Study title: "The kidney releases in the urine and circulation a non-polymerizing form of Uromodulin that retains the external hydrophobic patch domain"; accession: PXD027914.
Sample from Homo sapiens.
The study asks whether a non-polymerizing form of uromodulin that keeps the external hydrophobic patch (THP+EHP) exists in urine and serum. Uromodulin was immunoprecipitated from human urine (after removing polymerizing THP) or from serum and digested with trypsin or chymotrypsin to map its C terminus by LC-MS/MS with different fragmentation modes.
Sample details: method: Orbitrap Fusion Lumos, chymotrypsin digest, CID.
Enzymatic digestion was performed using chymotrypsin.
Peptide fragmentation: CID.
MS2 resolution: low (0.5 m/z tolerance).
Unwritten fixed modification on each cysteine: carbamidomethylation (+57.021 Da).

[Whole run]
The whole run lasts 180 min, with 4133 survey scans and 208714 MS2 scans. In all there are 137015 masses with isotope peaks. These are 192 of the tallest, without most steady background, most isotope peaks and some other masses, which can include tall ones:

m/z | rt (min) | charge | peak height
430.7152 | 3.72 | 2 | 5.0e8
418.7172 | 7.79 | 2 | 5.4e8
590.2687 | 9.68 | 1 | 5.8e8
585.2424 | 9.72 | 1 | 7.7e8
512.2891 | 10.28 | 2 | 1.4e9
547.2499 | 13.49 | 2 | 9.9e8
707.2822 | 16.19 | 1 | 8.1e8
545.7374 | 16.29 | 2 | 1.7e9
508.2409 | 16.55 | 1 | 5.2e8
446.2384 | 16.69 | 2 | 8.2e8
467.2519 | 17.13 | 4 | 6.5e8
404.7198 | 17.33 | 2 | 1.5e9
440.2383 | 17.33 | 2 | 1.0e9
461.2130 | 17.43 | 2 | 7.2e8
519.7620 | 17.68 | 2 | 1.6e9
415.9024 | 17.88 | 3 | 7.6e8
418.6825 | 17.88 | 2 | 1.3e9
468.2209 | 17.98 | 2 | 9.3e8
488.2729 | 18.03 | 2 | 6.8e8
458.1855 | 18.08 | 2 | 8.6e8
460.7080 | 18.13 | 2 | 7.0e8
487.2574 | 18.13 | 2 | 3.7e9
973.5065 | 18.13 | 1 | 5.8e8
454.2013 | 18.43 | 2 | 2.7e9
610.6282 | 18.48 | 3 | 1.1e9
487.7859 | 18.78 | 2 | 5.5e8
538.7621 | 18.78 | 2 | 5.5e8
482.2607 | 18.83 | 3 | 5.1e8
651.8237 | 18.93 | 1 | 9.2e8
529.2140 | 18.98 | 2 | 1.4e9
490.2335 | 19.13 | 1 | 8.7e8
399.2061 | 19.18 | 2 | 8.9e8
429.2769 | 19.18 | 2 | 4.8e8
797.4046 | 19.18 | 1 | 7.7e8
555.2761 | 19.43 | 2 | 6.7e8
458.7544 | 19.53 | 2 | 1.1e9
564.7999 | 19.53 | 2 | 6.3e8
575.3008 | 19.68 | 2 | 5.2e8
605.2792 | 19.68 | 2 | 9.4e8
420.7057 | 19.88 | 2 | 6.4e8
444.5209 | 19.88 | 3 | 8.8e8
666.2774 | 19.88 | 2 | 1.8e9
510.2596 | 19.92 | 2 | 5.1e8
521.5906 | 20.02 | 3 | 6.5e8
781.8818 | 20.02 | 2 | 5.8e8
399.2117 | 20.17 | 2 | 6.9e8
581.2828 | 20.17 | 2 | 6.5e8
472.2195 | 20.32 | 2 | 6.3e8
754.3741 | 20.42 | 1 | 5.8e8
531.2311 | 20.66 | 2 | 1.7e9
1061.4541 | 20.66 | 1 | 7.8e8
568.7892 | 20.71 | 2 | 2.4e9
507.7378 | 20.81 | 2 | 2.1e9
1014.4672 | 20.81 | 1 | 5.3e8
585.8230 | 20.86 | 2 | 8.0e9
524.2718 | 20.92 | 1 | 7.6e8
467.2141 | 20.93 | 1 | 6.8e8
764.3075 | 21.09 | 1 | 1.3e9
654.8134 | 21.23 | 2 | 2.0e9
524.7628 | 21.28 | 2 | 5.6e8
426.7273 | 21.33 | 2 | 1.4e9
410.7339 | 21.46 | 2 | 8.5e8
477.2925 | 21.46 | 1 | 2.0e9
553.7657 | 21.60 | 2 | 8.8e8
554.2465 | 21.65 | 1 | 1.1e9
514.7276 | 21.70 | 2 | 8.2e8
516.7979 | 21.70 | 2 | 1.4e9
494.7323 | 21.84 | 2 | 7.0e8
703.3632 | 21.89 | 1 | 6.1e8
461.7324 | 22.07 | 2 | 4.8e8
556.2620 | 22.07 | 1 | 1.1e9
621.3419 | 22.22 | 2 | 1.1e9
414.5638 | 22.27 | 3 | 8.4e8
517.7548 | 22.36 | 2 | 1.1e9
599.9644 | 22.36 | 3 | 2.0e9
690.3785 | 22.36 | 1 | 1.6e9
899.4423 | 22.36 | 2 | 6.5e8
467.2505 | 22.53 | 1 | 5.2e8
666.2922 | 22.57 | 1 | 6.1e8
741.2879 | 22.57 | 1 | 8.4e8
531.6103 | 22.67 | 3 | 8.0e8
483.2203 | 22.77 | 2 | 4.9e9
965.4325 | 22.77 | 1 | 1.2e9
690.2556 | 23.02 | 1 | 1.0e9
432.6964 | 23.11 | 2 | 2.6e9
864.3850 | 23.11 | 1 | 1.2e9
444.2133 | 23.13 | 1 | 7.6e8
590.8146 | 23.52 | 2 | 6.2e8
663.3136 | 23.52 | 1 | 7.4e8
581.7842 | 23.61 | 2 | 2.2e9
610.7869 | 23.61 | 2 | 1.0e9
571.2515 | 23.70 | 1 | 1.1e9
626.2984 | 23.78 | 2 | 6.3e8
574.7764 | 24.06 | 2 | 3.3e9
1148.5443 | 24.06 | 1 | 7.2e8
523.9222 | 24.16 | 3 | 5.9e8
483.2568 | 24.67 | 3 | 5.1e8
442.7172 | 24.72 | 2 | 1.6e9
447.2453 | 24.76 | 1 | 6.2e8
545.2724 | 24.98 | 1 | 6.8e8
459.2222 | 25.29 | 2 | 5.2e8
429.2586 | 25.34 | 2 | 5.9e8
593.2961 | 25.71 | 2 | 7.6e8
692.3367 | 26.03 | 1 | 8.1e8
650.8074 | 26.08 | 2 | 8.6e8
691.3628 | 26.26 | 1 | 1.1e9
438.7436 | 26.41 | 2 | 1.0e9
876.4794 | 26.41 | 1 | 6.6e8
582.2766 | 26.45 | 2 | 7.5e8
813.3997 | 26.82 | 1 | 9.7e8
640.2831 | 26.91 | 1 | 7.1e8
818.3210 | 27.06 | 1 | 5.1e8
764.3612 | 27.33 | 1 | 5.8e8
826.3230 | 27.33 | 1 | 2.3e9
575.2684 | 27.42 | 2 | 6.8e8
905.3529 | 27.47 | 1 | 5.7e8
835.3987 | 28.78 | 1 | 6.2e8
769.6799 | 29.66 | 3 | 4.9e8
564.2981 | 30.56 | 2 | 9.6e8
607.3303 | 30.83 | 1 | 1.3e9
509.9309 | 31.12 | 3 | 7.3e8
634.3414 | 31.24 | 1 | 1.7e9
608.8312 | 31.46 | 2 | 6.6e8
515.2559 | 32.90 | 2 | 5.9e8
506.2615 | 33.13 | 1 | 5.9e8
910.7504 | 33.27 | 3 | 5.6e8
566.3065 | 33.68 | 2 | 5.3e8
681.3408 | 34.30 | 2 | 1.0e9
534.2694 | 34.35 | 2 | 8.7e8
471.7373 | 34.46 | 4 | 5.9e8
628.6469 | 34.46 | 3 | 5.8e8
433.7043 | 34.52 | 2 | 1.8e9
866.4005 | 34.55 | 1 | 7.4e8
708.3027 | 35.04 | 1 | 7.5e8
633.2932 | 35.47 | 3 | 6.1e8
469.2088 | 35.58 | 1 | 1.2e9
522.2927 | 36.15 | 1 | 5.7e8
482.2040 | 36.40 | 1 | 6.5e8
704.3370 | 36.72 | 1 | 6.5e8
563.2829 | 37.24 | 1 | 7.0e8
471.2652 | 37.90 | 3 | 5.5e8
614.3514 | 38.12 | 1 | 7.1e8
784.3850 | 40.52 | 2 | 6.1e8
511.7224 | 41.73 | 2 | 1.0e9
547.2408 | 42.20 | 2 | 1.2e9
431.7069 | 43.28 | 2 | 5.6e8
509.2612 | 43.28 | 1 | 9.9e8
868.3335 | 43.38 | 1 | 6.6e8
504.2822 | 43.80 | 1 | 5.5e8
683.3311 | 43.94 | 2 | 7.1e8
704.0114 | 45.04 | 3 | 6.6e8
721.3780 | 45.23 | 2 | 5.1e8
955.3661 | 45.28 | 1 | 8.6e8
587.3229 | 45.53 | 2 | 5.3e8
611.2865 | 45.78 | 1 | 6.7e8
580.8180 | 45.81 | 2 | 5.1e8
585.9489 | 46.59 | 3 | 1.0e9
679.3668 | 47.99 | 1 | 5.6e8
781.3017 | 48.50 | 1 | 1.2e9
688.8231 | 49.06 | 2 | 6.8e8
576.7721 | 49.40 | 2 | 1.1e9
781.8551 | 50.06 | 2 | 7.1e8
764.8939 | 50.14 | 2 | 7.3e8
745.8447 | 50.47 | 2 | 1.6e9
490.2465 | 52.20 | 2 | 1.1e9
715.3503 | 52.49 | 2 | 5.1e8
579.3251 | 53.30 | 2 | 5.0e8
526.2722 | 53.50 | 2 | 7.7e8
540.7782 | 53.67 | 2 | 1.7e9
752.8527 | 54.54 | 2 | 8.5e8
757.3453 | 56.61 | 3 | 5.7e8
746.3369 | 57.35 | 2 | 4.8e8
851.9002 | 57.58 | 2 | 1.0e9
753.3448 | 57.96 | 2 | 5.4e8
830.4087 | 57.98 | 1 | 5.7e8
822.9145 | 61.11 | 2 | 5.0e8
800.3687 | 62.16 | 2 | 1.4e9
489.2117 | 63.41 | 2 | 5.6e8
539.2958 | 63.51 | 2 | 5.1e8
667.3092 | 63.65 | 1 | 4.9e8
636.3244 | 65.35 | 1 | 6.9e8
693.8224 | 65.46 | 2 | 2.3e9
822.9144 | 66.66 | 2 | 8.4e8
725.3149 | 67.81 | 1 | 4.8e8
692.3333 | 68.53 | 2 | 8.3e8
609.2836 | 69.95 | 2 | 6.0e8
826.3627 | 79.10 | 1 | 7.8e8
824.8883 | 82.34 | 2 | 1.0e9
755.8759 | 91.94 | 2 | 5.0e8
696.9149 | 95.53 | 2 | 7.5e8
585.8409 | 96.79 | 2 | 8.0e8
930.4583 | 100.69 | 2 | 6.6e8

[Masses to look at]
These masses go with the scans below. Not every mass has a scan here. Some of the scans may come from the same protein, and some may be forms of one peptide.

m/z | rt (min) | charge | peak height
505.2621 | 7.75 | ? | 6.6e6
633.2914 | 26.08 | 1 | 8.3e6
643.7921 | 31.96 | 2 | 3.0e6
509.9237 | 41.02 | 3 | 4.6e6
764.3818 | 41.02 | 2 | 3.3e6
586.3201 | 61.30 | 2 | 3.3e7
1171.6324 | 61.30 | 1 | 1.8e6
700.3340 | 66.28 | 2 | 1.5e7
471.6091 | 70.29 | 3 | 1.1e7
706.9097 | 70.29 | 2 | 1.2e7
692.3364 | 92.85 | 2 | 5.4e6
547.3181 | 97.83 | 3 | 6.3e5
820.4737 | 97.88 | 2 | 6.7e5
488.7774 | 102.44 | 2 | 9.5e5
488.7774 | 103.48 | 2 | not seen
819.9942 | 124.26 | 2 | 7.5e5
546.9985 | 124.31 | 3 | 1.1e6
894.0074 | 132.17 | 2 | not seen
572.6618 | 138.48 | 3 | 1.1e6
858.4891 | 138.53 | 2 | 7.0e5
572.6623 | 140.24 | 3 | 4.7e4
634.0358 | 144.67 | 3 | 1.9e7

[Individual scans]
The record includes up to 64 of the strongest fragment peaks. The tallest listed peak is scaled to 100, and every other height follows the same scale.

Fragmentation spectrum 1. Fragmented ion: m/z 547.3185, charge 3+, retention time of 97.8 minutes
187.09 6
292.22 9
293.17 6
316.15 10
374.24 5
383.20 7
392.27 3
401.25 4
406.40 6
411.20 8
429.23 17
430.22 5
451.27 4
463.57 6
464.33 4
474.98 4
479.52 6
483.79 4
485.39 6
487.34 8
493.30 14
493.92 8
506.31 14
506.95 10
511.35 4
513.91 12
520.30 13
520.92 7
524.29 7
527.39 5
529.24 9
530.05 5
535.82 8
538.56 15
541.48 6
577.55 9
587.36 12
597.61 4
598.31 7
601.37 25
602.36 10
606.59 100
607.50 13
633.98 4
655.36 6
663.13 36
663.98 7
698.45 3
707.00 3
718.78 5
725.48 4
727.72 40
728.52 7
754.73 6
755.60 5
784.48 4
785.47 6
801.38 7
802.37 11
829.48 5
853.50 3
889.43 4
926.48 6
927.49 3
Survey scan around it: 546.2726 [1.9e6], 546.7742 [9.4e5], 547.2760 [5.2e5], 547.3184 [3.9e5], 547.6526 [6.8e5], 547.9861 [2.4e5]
Fragment ions:
| m/z | ion |
|---|---|
| 374.24 | y3 |
| 487.34 | y4 |
| 601.37 | y5 |
| 829.48 | y7 |
| 493.30 | y8(2+) |
| 606.59 | y10(2+) |
| 663.13 | y11(2+) |
| 727.72 | y12(2+) |
| 187.09 | b2 |
| 316.15 | b3 |
| 429.23 | b4 |
| 655.36 | b6 |
| 926.48 | b8 |
| 520.30 | b9(2+) |
| 577.55 | b10(2+) |
| 633.98 | b11(2+) |
| 411.20 | b4-H2O |
| 430.22 | b4 iso1 |
| 602.36 | y5 iso1 |
| 927.49 | b8 iso1 |
Leading candidate: ADEIIIRDLNIKIN
Match probability: 0.99
Source protein: Uromodulin (UMOD, P07911)

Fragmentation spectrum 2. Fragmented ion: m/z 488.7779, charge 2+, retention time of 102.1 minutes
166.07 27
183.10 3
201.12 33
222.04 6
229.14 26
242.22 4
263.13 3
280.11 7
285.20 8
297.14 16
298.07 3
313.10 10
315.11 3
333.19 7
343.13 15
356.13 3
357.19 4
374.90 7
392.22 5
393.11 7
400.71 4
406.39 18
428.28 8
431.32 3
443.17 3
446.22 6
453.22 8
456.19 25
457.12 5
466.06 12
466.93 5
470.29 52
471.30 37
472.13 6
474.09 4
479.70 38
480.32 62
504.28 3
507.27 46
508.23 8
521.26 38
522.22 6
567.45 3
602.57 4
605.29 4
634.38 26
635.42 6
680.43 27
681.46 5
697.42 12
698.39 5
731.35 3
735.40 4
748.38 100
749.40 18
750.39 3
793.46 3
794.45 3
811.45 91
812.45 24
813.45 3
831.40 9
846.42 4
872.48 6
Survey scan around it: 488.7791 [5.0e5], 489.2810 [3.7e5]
Fragment ions:
| m/z | ion |
|---|---|
| 166.07 | y1 |
| 280.11 | y2 |
| 393.11 | y3 |
| 521.26 | y4 |
| 634.38 | y5 |
| 748.38 | y6 |
| 229.14 | b2 |
| 343.13 | b3 |
| 456.19 | b4 |
| 697.42 | b6 |
| 811.45 | b7 |
| 406.39 | b7(2+) |
| 263.13 | y2-NH3 |
| 504.28 | y4-NH3 |
| 731.35 | y6-NH3 |
| 680.43 | b6-NH3 |
| 793.46 | b7-H2O |
| 201.12 | a2 |
| 315.11 | a3 |
| 428.28 | a4 |
| 479.70 | p-H2O(2+) |
| 457.12 | b4 iso1 |
| 522.22 | y4 iso1 |
| 635.42 | y5 iso1 |
| 681.46 | b6-NH3 iso1 |
| 698.39 | b6 iso1 |
| 749.40 | y6 iso1 |
| 812.45 | b7 iso1 |
Leading candidate: DLNIKINF
Match probability: 0.99
Source protein: Uromodulin (UMOD, P07911)

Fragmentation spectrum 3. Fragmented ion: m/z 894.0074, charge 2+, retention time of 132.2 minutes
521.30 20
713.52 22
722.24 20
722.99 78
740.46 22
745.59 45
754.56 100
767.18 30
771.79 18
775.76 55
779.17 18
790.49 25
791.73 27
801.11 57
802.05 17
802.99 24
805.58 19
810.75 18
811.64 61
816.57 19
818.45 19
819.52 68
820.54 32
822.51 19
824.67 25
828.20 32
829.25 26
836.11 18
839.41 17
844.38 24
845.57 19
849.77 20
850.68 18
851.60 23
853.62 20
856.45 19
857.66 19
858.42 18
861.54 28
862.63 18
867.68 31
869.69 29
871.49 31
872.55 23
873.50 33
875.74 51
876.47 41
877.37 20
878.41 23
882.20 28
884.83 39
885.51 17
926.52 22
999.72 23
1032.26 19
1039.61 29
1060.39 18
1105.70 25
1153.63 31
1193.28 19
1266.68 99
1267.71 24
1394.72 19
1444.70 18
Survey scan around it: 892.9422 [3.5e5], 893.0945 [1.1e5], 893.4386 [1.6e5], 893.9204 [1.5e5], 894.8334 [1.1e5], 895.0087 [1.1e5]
Compared with scan 1, the neutral mass is about 147.07 Da heavier. The peaks in common include that scan's b8. Shifted by that mass, divided by the ion's charge: that scan's y3 to 521.30 (y4 here), y12(2+) to 801.11 (y13(2+) here).
Fragment ions:
| m/z | ion |
|---|---|
| 521.30 | y4 |
| 861.54 | y7 |
| 801.11 | y13(2+) |
| 926.52 | b8 |
| 1039.61 | b9 |
| 1153.63 | b10 |
| 1266.68 | b11 |
| 1394.72 | b12 |
| 754.56 | b13(2+) |
| 811.64 | b14(2+) or b7 |
| 884.83 | p-H2O(2+) |
| 862.63 | y7 iso1 |
| 1267.71 | b11 iso1 |
Leading candidate: ADEIIIRDLNIKINF
Match probability: 0.99
Source protein: Uromodulin (UMOD, P07911)

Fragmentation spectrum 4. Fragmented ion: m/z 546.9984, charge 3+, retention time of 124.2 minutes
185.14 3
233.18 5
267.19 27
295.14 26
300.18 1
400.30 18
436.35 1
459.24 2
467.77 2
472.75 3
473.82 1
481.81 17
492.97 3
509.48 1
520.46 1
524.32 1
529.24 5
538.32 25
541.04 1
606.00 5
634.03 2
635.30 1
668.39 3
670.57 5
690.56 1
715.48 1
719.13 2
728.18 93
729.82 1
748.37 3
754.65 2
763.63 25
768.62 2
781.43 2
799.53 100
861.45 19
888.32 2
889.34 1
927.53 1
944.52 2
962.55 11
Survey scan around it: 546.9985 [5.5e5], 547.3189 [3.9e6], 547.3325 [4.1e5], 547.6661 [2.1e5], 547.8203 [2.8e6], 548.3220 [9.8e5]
Fragment ions:
| m/z | ion |
|---|---|
| 492.97 | y8(2+) |
| 606.00 | y10(2+) |
| 670.57 | y11(2+) |
| 728.18 | y12(2+) |
| 763.63 | y13(2+) |
| 185.14 | b2 |
Leading candidate: LADEIIIRDLNIKI
Match probability: 0.99
Source protein: Uromodulin (UMOD, P07911)

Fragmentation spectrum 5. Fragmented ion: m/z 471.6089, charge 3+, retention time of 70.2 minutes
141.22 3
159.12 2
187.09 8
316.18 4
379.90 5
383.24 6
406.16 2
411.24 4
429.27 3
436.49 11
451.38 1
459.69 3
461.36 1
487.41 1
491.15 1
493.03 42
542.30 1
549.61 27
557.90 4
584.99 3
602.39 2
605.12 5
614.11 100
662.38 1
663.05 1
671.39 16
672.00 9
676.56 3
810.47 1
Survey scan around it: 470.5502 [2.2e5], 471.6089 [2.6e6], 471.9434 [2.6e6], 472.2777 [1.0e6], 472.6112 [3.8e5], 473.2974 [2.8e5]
Against scan 1, the neutral mass is about 227.13 Da lighter. Shared peaks include scan 1's b2, b3 and b4. Moved by the same mass, divided by the ion's charge: scan 1's y7 to 602.39 (y5 here), y8(2+) to 379.90 (y6(2+) here), y10(2+) to 493.03 (y8(2+) here), y11(2+) to 549.61 (y9(2+) here), y12(2+) to 614.11 (y10(2+) here).
Fragment ions:
| m/z | ion |
|---|---|
| 602.39 | y5 |
| 379.90 | y6(2+) |
| 436.49 | y7(2+) |
| 493.03 | y8(2+) |
| 549.61 | y9(2+) |
| 614.11 | y10(2+) |
| 671.39 | y11(2+) |
| 187.09 | b2 |
| 316.18 | b3 |
| 429.27 | b4 |
| 542.30 | b5 |
| 406.16 | b7(2+) |
| 605.12 | y10-H2O(2+) |
| 411.24 | b4-H2O |
| 159.12 | a2 |
Leading candidate: ADEIIIRDLNIK
Match probability: 0.99
Source protein: Uromodulin (UMOD, P07911)

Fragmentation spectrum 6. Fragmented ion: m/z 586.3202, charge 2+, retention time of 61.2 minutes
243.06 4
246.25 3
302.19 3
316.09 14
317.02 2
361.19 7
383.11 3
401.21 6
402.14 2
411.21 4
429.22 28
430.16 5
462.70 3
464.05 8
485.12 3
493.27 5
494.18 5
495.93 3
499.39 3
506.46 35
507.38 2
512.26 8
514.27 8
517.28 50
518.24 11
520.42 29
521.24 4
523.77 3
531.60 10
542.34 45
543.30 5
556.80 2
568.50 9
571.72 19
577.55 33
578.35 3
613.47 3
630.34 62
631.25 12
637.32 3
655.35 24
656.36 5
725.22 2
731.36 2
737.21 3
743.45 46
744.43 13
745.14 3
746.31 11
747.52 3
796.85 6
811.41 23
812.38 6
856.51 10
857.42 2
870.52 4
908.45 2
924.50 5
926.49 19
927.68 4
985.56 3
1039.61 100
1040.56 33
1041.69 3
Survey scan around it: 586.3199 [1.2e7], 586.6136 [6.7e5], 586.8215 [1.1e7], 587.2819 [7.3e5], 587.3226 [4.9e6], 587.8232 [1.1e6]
Against scan 5, this peptide measures about 241.18 Da lighter. Recurring here: that scan's b3, b4 and b5. Moved by the same mass, divided by the ion's charge: that scan's y5 to 361.19 (y3 here), y10(2+) to 493.27 (y8(2+) here).
Fragment ions:
| m/z | ion |
|---|---|
| 246.25 | y2 |
| 361.19 | y3 |
| 517.28 | y4 |
| 630.34 | y5 |
| 743.45 | y6 |
| 856.51 | y7 |
| 985.56 | y8 |
| 493.27 | y8(2+) |
| 316.09 | b3 |
| 429.22 | b4 |
| 542.34 | b5 |
| 655.35 | b6 |
| 811.41 | b7 |
| 926.49 | b8 |
| 1039.61 | b9 |
| 520.42 | b9(2+) |
| 411.21 | b4-H2O |
| 637.32 | b6-H2O |
| 908.45 | b8-H2O |
| 401.21 | a4 |
| 514.27 | a5 |
| 577.55 | p-H2O(2+) |
| 430.16 | b4 iso1 |
| 518.24 | y4 iso1 |
| 543.30 | b5 iso1 |
| 631.25 | y5 iso1 |
| 656.36 | b6 iso1 |
| 744.43 | y6 iso1 |
| 812.38 | b7 iso1 |
| 857.42 | y7 iso1 |
| 927.68 | b8 iso1 |
| 1040.56 | b9 iso1 |
Leading candidate: ADEIIIRDLN
Match probability: 0.99
Source protein: Uromodulin (UMOD, P07911)

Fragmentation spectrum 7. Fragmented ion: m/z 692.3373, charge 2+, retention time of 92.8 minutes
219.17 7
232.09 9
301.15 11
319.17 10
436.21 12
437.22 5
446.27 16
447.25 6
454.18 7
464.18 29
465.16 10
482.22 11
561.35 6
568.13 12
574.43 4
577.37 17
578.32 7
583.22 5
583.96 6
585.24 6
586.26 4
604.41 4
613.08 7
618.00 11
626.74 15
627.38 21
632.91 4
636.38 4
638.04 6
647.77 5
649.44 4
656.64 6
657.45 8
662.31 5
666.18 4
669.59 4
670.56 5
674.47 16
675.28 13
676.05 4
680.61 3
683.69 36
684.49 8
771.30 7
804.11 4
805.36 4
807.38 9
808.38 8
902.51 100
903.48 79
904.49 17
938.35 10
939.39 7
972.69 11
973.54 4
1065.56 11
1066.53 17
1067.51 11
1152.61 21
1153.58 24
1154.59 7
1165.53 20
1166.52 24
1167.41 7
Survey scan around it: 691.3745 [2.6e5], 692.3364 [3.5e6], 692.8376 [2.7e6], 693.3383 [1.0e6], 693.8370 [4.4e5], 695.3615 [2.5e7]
Fragment ions:
| m/z | ion |
|---|---|
| 219.17 | y2 |
| 446.27 | y4 |
| 577.37 | y5 |
| 805.36 | y7 |
| 902.51 | y8 |
| 1065.56 | y9 |
| 1152.61 | y10 |
| 232.09 | b2 |
| 319.17 | b3 |
| 482.22 | b4 |
| 807.38 | b7 |
| 938.35 | b8 |
| 1066.53 | b9 |
| 1165.53 | b10 |
| 301.15 | b3-H2O |
| 464.18 | b4-H2O |
| 561.35 | b5-H2O |
| 454.18 | a4 |
| 683.69 | p-H2O(2+) |
| 447.25 | y4 iso1 |
| 465.16 | b4-H2O iso1 |
| 578.32 | y5 iso1 |
| 939.39 | b8 iso1 |
| 1067.51 | b9 iso1 |
Leading candidate: ACSYPLDMKVSL
Match probability: 0.99
Source protein: Uromodulin (UMOD, P07911)

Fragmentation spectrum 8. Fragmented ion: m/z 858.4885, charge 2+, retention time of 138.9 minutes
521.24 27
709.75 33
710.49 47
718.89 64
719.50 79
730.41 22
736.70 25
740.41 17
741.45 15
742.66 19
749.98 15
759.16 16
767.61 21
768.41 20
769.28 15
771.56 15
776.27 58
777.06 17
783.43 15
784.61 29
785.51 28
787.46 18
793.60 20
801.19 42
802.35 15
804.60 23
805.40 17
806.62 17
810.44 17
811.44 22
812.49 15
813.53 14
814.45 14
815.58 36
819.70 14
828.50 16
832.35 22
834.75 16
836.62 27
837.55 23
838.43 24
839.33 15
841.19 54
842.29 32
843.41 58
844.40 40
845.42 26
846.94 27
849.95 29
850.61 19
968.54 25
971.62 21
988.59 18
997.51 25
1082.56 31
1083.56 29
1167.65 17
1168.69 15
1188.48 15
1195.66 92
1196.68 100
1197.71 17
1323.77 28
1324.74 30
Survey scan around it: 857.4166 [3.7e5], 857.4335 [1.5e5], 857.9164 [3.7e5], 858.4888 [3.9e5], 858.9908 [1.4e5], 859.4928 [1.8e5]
Compared with scan 3, this peptide measures about 71.04 Da lighter. The peaks in common include scan 3's y4 and y13(2+). Shifted by that mass, divided by the ion's charge: that scan's b9 to 968.54 (b8 here), b10 to 1082.56 (b9 here), b11 to 1195.66 (b10 here), b12 to 1323.77 (b11 here), b13(2+) to 718.89 (b12(2+) here).
Fragment ions:
| m/z | ion |
|---|---|
| 521.24 | y4 |
| 736.70 | y12(2+) |
| 801.19 | y13(2+) |
| 740.41 | b6 |
| 968.54 | b8 |
| 1082.56 | b9 |
| 1195.66 | b10 |
| 1323.77 | b11 |
| 718.89 | b12(2+) |
| 730.41 | y6-H2O |
| 838.43 | b7-NH3 |
| 839.33 | b7-NH3 iso1 |
Leading candidate: DEIIIRDLNIKINF
Match probability: 0.99
Source protein: Uromodulin (UMOD, P07911)

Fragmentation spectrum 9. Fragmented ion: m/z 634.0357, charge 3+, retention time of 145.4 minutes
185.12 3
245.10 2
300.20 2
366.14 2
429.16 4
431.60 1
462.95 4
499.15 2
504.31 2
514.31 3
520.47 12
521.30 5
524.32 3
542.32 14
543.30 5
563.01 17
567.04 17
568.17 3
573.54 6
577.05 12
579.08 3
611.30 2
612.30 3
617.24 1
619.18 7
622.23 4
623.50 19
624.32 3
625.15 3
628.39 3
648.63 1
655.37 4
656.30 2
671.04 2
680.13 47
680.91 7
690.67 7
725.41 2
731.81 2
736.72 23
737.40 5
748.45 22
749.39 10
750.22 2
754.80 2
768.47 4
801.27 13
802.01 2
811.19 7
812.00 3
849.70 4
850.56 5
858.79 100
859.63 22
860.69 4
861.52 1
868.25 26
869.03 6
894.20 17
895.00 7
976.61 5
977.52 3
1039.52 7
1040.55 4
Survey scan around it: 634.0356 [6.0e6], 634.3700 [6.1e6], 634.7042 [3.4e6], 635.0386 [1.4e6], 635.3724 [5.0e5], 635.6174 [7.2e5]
Compared with scan 3, this peptide measures about 113.09 Da heavier. Shared peaks include that scan's y13(2+). Moved by the same mass, divided by the ion's charge: that scan's b8 to 1039.52 (b9 here), b13(2+) to 811.19 (b14(2+) here).
Fragment ions:
| m/z | ion |
|---|---|
| 748.45 | y6 |
| 976.61 | y8 |
| 567.04 | y9(2+) |
| 623.50 | y10(2+) |
| 680.13 | y11(2+) |
| 736.72 | y12(2+) |
| 801.27 | y13(2+) |
| 858.79 | y14(2+) |
| 894.20 | y15(2+) |
| 185.12 | b2 |
| 300.20 | b3 |
| 429.16 | b4 |
| 542.32 | b5 |
| 655.37 | b6 |
| 768.47 | b7 |
| 462.95 | b8(2+) |
| 1039.52 | b9 |
| 520.47 | b9(2+) |
| 577.05 | b10(2+) |
| 811.19 | b14(2+) |
| 868.25 | b15(2+) |
| 504.31 | y4-NH3 |
| 524.32 | b5-H2O |
| 543.30 | b5 iso1 |
| 656.30 | b6 iso1 |
| 749.39 | y6 iso1 |
| 977.52 | y8 iso1 |
| 1040.55 | b9 iso1 |
Leading candidate: LADEIIIRDLNIKINF
Match probability: 0.99
Source protein: Uromodulin (UMOD, P07911)

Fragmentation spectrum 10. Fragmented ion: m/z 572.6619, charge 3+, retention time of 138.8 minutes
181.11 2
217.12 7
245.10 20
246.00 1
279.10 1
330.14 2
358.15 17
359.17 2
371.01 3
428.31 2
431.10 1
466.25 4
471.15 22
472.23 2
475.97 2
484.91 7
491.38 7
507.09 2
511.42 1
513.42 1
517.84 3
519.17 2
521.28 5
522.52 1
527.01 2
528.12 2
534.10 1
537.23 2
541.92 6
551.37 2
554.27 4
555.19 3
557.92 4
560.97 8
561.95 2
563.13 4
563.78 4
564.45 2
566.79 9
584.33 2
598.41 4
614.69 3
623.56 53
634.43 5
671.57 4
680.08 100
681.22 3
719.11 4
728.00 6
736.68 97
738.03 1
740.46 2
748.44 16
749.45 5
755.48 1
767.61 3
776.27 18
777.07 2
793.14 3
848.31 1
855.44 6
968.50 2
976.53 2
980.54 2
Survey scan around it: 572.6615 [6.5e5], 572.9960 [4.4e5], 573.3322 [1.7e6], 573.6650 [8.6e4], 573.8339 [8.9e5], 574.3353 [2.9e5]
The same neutral mass as scan 8, in a different charge state and at about the same time. The peaks in common include that scan's b6, b8, b12(2+), y4 and y12(2+).
Fragment ions:
| m/z | ion |
|---|---|
| 521.28 | y4 |
| 634.43 | y5 |
| 748.44 | y6 |
| 976.53 | y8 |
| 623.56 | y10(2+) |
| 680.08 | y11(2+) |
| 736.68 | y12(2+) |
| 245.10 | b2 |
| 358.15 | b3 |
| 471.15 | b4 |
| 740.46 | b6 |
| 855.44 | b7 |
| 968.50 | b8 |
| 484.91 | b8(2+) |
| 541.92 | b9(2+) |
| 598.41 | b10(2+) |
| 719.11 | b12(2+) |
| 776.27 | b13(2+) |
| 217.12 | a2 |
| 330.14 | a3 |
| 359.17 | b3 iso1 |
| 472.23 | b4 iso1 |
| 749.45 | y6 iso1 |
Leading candidate: DEIIIRDLNIKINF
Match probability: 0.99
Source protein: Uromodulin (UMOD, P07911)

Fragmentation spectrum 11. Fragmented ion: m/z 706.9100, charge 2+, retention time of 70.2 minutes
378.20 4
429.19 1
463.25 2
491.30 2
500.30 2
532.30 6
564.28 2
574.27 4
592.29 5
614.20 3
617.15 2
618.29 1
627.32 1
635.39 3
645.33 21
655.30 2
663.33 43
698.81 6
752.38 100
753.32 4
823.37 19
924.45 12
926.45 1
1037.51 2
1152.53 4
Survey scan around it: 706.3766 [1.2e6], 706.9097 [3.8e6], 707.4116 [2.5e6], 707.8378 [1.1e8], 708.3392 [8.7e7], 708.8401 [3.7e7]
Against scan 1, this peptide measures about 227.13 Da lighter. The peaks in common include that scan's b4, b6 and b8. Moved by the same mass, divided by the ion's charge: that scan's y12(2+) to 614.20 (y10(2+) here).
Fragment ions:
| m/z | ion |
|---|---|
| 614.20 | y10(2+) |
| 429.19 | b4 |
| 655.30 | b6 |
| 926.45 | b8 |
Leading candidate: ADEIIIRDLNIK
Match probability: 0.50
Other contenders: none of these, probability 0.50
Source protein: Uromodulin (UMOD, P07911), if the peptide is right

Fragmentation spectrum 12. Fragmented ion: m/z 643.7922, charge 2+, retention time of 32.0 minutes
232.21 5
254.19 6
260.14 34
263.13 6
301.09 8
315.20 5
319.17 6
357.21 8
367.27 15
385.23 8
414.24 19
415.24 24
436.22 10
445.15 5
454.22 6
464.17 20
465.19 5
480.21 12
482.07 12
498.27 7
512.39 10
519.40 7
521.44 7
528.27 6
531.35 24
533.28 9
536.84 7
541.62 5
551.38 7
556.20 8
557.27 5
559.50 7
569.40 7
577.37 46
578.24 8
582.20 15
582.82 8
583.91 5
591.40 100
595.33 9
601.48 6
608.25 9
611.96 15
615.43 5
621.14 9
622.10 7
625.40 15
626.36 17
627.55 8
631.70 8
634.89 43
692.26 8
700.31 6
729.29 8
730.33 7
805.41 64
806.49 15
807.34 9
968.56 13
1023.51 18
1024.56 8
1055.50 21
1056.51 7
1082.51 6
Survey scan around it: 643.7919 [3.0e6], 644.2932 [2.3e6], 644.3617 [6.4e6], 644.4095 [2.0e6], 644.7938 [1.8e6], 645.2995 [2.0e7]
Against scan 7, the neutral mass is about 97.09 Da lighter. Recurring here: scan 7's b2, b3, b4 and b7. Moved by the same mass: scan 7's y5 to 480.21 (y4 here), y8 to 805.41 (y7 here), y9 to 968.56 (y8 here), y10 to 1055.50 (y9 here).
Fragment ions:
| m/z | ion |
|---|---|
| 480.21 | y4 |
| 595.33 | y5 |
| 805.41 | y7 |
| 968.56 | y8 |
| 1055.50 | y9 |
| 528.27 | y9(2+) |
| 608.25 | y10(2+) |
| 232.21 | b2 |
| 319.17 | b3 |
| 482.07 | b4 |
| 692.26 | b6 |
| 807.34 | b7 |
| 1082.51 | b9 |
| 591.40 | b10(2+) |
| 315.20 | y3-H2O |
| 301.09 | b3-H2O |
| 464.17 | b4-H2O |
| 454.22 | a4 |
| 634.89 | p-H2O(2+) |
| 806.49 | y7 iso1 |
| 1056.51 | y9 iso1 |
Leading candidate: ACSYPLDM[+15.9949]KVS
Match probability: 0.99
Source protein: Uromodulin (UMOD, P07911)

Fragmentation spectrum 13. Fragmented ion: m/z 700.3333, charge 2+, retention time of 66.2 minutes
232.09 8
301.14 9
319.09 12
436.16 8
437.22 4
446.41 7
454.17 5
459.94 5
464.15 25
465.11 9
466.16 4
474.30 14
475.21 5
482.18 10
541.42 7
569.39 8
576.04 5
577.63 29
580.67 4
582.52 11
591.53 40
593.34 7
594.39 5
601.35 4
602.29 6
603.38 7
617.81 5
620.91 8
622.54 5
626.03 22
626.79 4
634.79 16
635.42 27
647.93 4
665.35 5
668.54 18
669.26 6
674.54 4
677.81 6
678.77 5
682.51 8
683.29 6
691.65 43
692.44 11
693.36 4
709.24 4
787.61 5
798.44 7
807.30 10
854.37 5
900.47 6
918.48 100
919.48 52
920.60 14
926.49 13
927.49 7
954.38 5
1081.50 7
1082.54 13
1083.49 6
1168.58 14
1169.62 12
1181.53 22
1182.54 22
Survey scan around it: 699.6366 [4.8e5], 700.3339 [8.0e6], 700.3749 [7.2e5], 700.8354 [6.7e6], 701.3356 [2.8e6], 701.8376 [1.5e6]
Against scan 7, this peptide measures about 15.99 Da heavier. Recurring here: that scan's b2, b3, b4, b7 and y4. Moved by the same mass: scan 7's b8 to 954.38, b9 to 1082.54, b10 to 1181.53, y5 to 593.34, y8 to 918.48.
Fragment ions:
| m/z | ion |
|---|---|
| 446.41 | y4 |
| 593.34 | y5 |
| 918.48 | y8 |
| 459.94 | y8(2+) |
| 1081.50 | y9 |
| 541.42 | y9(2+) |
| 1168.58 | y10 |
| 232.09 | b2 |
| 319.09 | b3 |
| 482.18 | b4 |
| 807.30 | b7 |
| 954.38 | b8 |
| 1082.54 | b9 |
| 1181.53 | b10 |
| 591.53 | b10(2+) |
| 634.79 | b11(2+) |
| 900.47 | y8-H2O |
| 464.15 | b4-H2O |
| 454.17 | a4 |
| 301.14 | b3-H2O or y3-NH3 |
| 691.65 | p-H2O(2+) |
| 465.11 | b4-H2O iso1 |
| 919.48 | y8 iso1 |
| 1083.49 | b9 iso1 |
| 1169.62 | y10 iso1 |
Leading candidate: ACSYPLDM[+15.9949]KVSL
Match probability: 0.99
Source protein: Uromodulin (UMOD, P07911)

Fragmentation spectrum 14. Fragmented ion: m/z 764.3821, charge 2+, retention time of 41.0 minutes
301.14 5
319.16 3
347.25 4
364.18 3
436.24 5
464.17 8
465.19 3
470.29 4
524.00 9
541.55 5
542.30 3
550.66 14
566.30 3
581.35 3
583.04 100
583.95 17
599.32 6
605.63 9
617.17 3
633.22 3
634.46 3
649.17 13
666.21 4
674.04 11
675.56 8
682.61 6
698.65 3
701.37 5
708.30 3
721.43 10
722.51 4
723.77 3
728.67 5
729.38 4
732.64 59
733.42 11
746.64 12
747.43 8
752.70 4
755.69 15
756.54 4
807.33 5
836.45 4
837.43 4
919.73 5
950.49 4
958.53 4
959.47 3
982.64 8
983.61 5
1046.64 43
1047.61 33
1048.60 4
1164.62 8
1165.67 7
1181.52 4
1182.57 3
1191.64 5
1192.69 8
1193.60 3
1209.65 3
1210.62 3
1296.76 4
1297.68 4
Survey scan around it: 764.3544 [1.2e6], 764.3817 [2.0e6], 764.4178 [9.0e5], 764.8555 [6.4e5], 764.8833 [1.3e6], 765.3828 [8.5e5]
Relative to scan 13, the neutral mass is about 128.10 Da heavier. Recurring here: scan 13's b3, b7 and b10. Shifted by that mass, divided by the ion's charge: that scan's y5 to 721.43 (y6 here), y8 to 1046.64 (y9 here), y8(2+) to 524.00 (y9(2+) here), y9 to 1209.65 (y10 here), y9(2+) to 605.63 (y10(2+) here).
Fragment ions:
| m/z | ion |
|---|---|
| 347.25 | y3 |
| 721.43 | y6 |
| 836.45 | y7 |
| 1046.64 | y9 |
| 524.00 | y9(2+) |
| 1209.65 | y10 |
| 605.63 | y10(2+) |
| 1296.76 | y11 |
| 649.17 | y11(2+) |
| 319.16 | b3 |
| 807.33 | b7 |
| 1181.52 | b10 |
| 1191.64 | y10-H2O |
| 1192.69 | y10-NH3 |
| 301.14 | b3-H2O |
| 464.17 | b4-H2O |
| 1164.62 | b10-NH3 |
| 755.69 | p-H2O(2+) |
| 465.19 | b4-H2O iso1 |
| 722.51 | y6 iso1 |
| 1047.61 | y9 iso1 |
| 1165.67 | b10-NH3 iso1 |
| 1182.57 | b10 iso1 |
| 1193.60 | y10-NH3 iso1 |
| 1210.62 | y10 iso1 |
| 1297.68 | y11 iso1 |
Leading candidate: ACSYPLDM[+15.9949]KVSLK
Match probability: 0.99
Source protein: Uromodulin (UMOD, P07911)

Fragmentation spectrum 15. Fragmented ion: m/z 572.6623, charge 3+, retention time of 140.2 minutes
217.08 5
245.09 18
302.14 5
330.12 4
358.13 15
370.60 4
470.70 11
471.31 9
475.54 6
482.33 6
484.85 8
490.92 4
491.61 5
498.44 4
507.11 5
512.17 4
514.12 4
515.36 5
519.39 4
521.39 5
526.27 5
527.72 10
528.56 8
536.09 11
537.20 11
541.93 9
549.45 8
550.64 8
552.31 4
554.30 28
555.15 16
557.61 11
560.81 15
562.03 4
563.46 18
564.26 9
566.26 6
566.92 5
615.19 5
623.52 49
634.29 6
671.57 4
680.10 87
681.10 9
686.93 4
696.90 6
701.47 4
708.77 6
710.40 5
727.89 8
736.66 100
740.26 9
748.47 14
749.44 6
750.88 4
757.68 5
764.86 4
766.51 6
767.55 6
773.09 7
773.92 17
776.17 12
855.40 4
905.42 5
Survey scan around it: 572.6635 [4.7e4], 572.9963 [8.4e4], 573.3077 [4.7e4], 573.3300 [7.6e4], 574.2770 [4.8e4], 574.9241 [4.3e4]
The same precursor as scan 10. Recurring here: that scan's b8(2+), b9(2+), b13(2+), y4, y6, y10(2+), y11(2+) and y12(2+).
Fragment ions:
| m/z | ion |
|---|---|
| 521.39 | y4 |
| 748.47 | y6 |
| 623.52 | y10(2+) |
| 680.10 | y11(2+) |
| 736.66 | y12(2+) |
| 245.09 | b2 |
| 358.13 | b3 |
| 471.31 | b4 |
| 855.40 | b7 |
| 484.85 | b8(2+) |
| 541.93 | b9(2+) |
| 776.17 | b13(2+) |
| 217.08 | a2 |
| 749.44 | y6 iso1 |
Leading candidate: DEIIIRDLNIKINF
Match probability: 0.99
Source protein: Uromodulin (UMOD, P07911)

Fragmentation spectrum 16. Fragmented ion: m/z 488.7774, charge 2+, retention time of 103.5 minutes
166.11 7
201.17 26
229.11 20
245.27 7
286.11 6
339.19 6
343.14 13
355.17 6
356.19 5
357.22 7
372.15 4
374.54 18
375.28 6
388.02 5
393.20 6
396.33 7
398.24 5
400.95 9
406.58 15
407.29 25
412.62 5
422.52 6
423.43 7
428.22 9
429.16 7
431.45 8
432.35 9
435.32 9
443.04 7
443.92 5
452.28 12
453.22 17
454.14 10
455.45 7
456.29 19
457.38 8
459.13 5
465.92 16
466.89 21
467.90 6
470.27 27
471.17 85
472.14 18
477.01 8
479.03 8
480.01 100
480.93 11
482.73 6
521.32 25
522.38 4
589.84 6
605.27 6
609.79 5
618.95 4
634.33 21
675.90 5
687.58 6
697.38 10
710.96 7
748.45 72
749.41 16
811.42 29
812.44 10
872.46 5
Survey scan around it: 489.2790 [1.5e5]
Same precursor as scan 2. Recurring here: that scan's b4, b6, b7, y1, y3, y4, y5 and y6.
Fragment ions:
| m/z | ion |
|---|---|
| 166.11 | y1 |
| 393.20 | y3 |
| 521.32 | y4 |
| 634.33 | y5 |
| 748.45 | y6 |
| 229.11 | b2 |
| 343.14 | b3 |
| 456.29 | b4 |
| 697.38 | b6 |
| 811.42 | b7 |
| 201.17 | a2 |
| 428.22 | a4 |
| 480.01 | p-H2O(2+) |
| 522.38 | y4 iso1 |
| 749.41 | y6 iso1 |
| 812.44 | b7 iso1 |
Leading candidate: DLNIKINF
Match probability: 0.99
Source protein: Uromodulin (UMOD, P07911)

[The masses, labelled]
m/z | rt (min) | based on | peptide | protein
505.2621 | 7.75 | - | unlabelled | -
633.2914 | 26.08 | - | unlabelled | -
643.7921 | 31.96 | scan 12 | ACSYPLDM[+15.9949]KVS | UMOD
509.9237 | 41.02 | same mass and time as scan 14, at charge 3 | ACSYPLDM[+15.9949]KVSLK | UMOD
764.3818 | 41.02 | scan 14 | ACSYPLDM[+15.9949]KVSLK | UMOD
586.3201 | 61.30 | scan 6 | ADEIIIRDLN | UMOD
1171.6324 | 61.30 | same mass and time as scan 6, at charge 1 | ADEIIIRDLN | UMOD
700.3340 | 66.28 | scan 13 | ACSYPLDM[+15.9949]KVSL | UMOD
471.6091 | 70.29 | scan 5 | ADEIIIRDLNIK | UMOD
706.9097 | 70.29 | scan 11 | ADEIIIRDLNIK (uncertain) | UMOD, if the peptide is right
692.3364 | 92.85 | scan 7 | ACSYPLDMKVSL | UMOD
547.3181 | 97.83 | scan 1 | ADEIIIRDLNIKIN | UMOD
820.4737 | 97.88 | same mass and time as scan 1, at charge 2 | ADEIIIRDLNIKIN | UMOD
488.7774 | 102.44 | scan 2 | DLNIKINF | UMOD
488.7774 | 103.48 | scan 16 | DLNIKINF | UMOD
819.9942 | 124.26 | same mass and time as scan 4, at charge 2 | LADEIIIRDLNIKI | UMOD
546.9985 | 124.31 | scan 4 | LADEIIIRDLNIKI | UMOD
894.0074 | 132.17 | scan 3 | ADEIIIRDLNIKINF | UMOD
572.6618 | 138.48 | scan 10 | DEIIIRDLNIKINF | UMOD
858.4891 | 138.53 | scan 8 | DEIIIRDLNIKINF | UMOD
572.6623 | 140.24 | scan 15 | DEIIIRDLNIKINF | UMOD
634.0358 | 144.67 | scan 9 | LADEIIIRDLNIKINF | UMOD

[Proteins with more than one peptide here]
- Scans 1, 2, 3, 4, 5, 6, 7, 8, 9, 10, 12, 13, 14, 15 and 16: 11 peptides of Uromodulin (UMOD, P07911). These scans cover residues 408-436 of its 640 residues. Scan 11 may belong here too.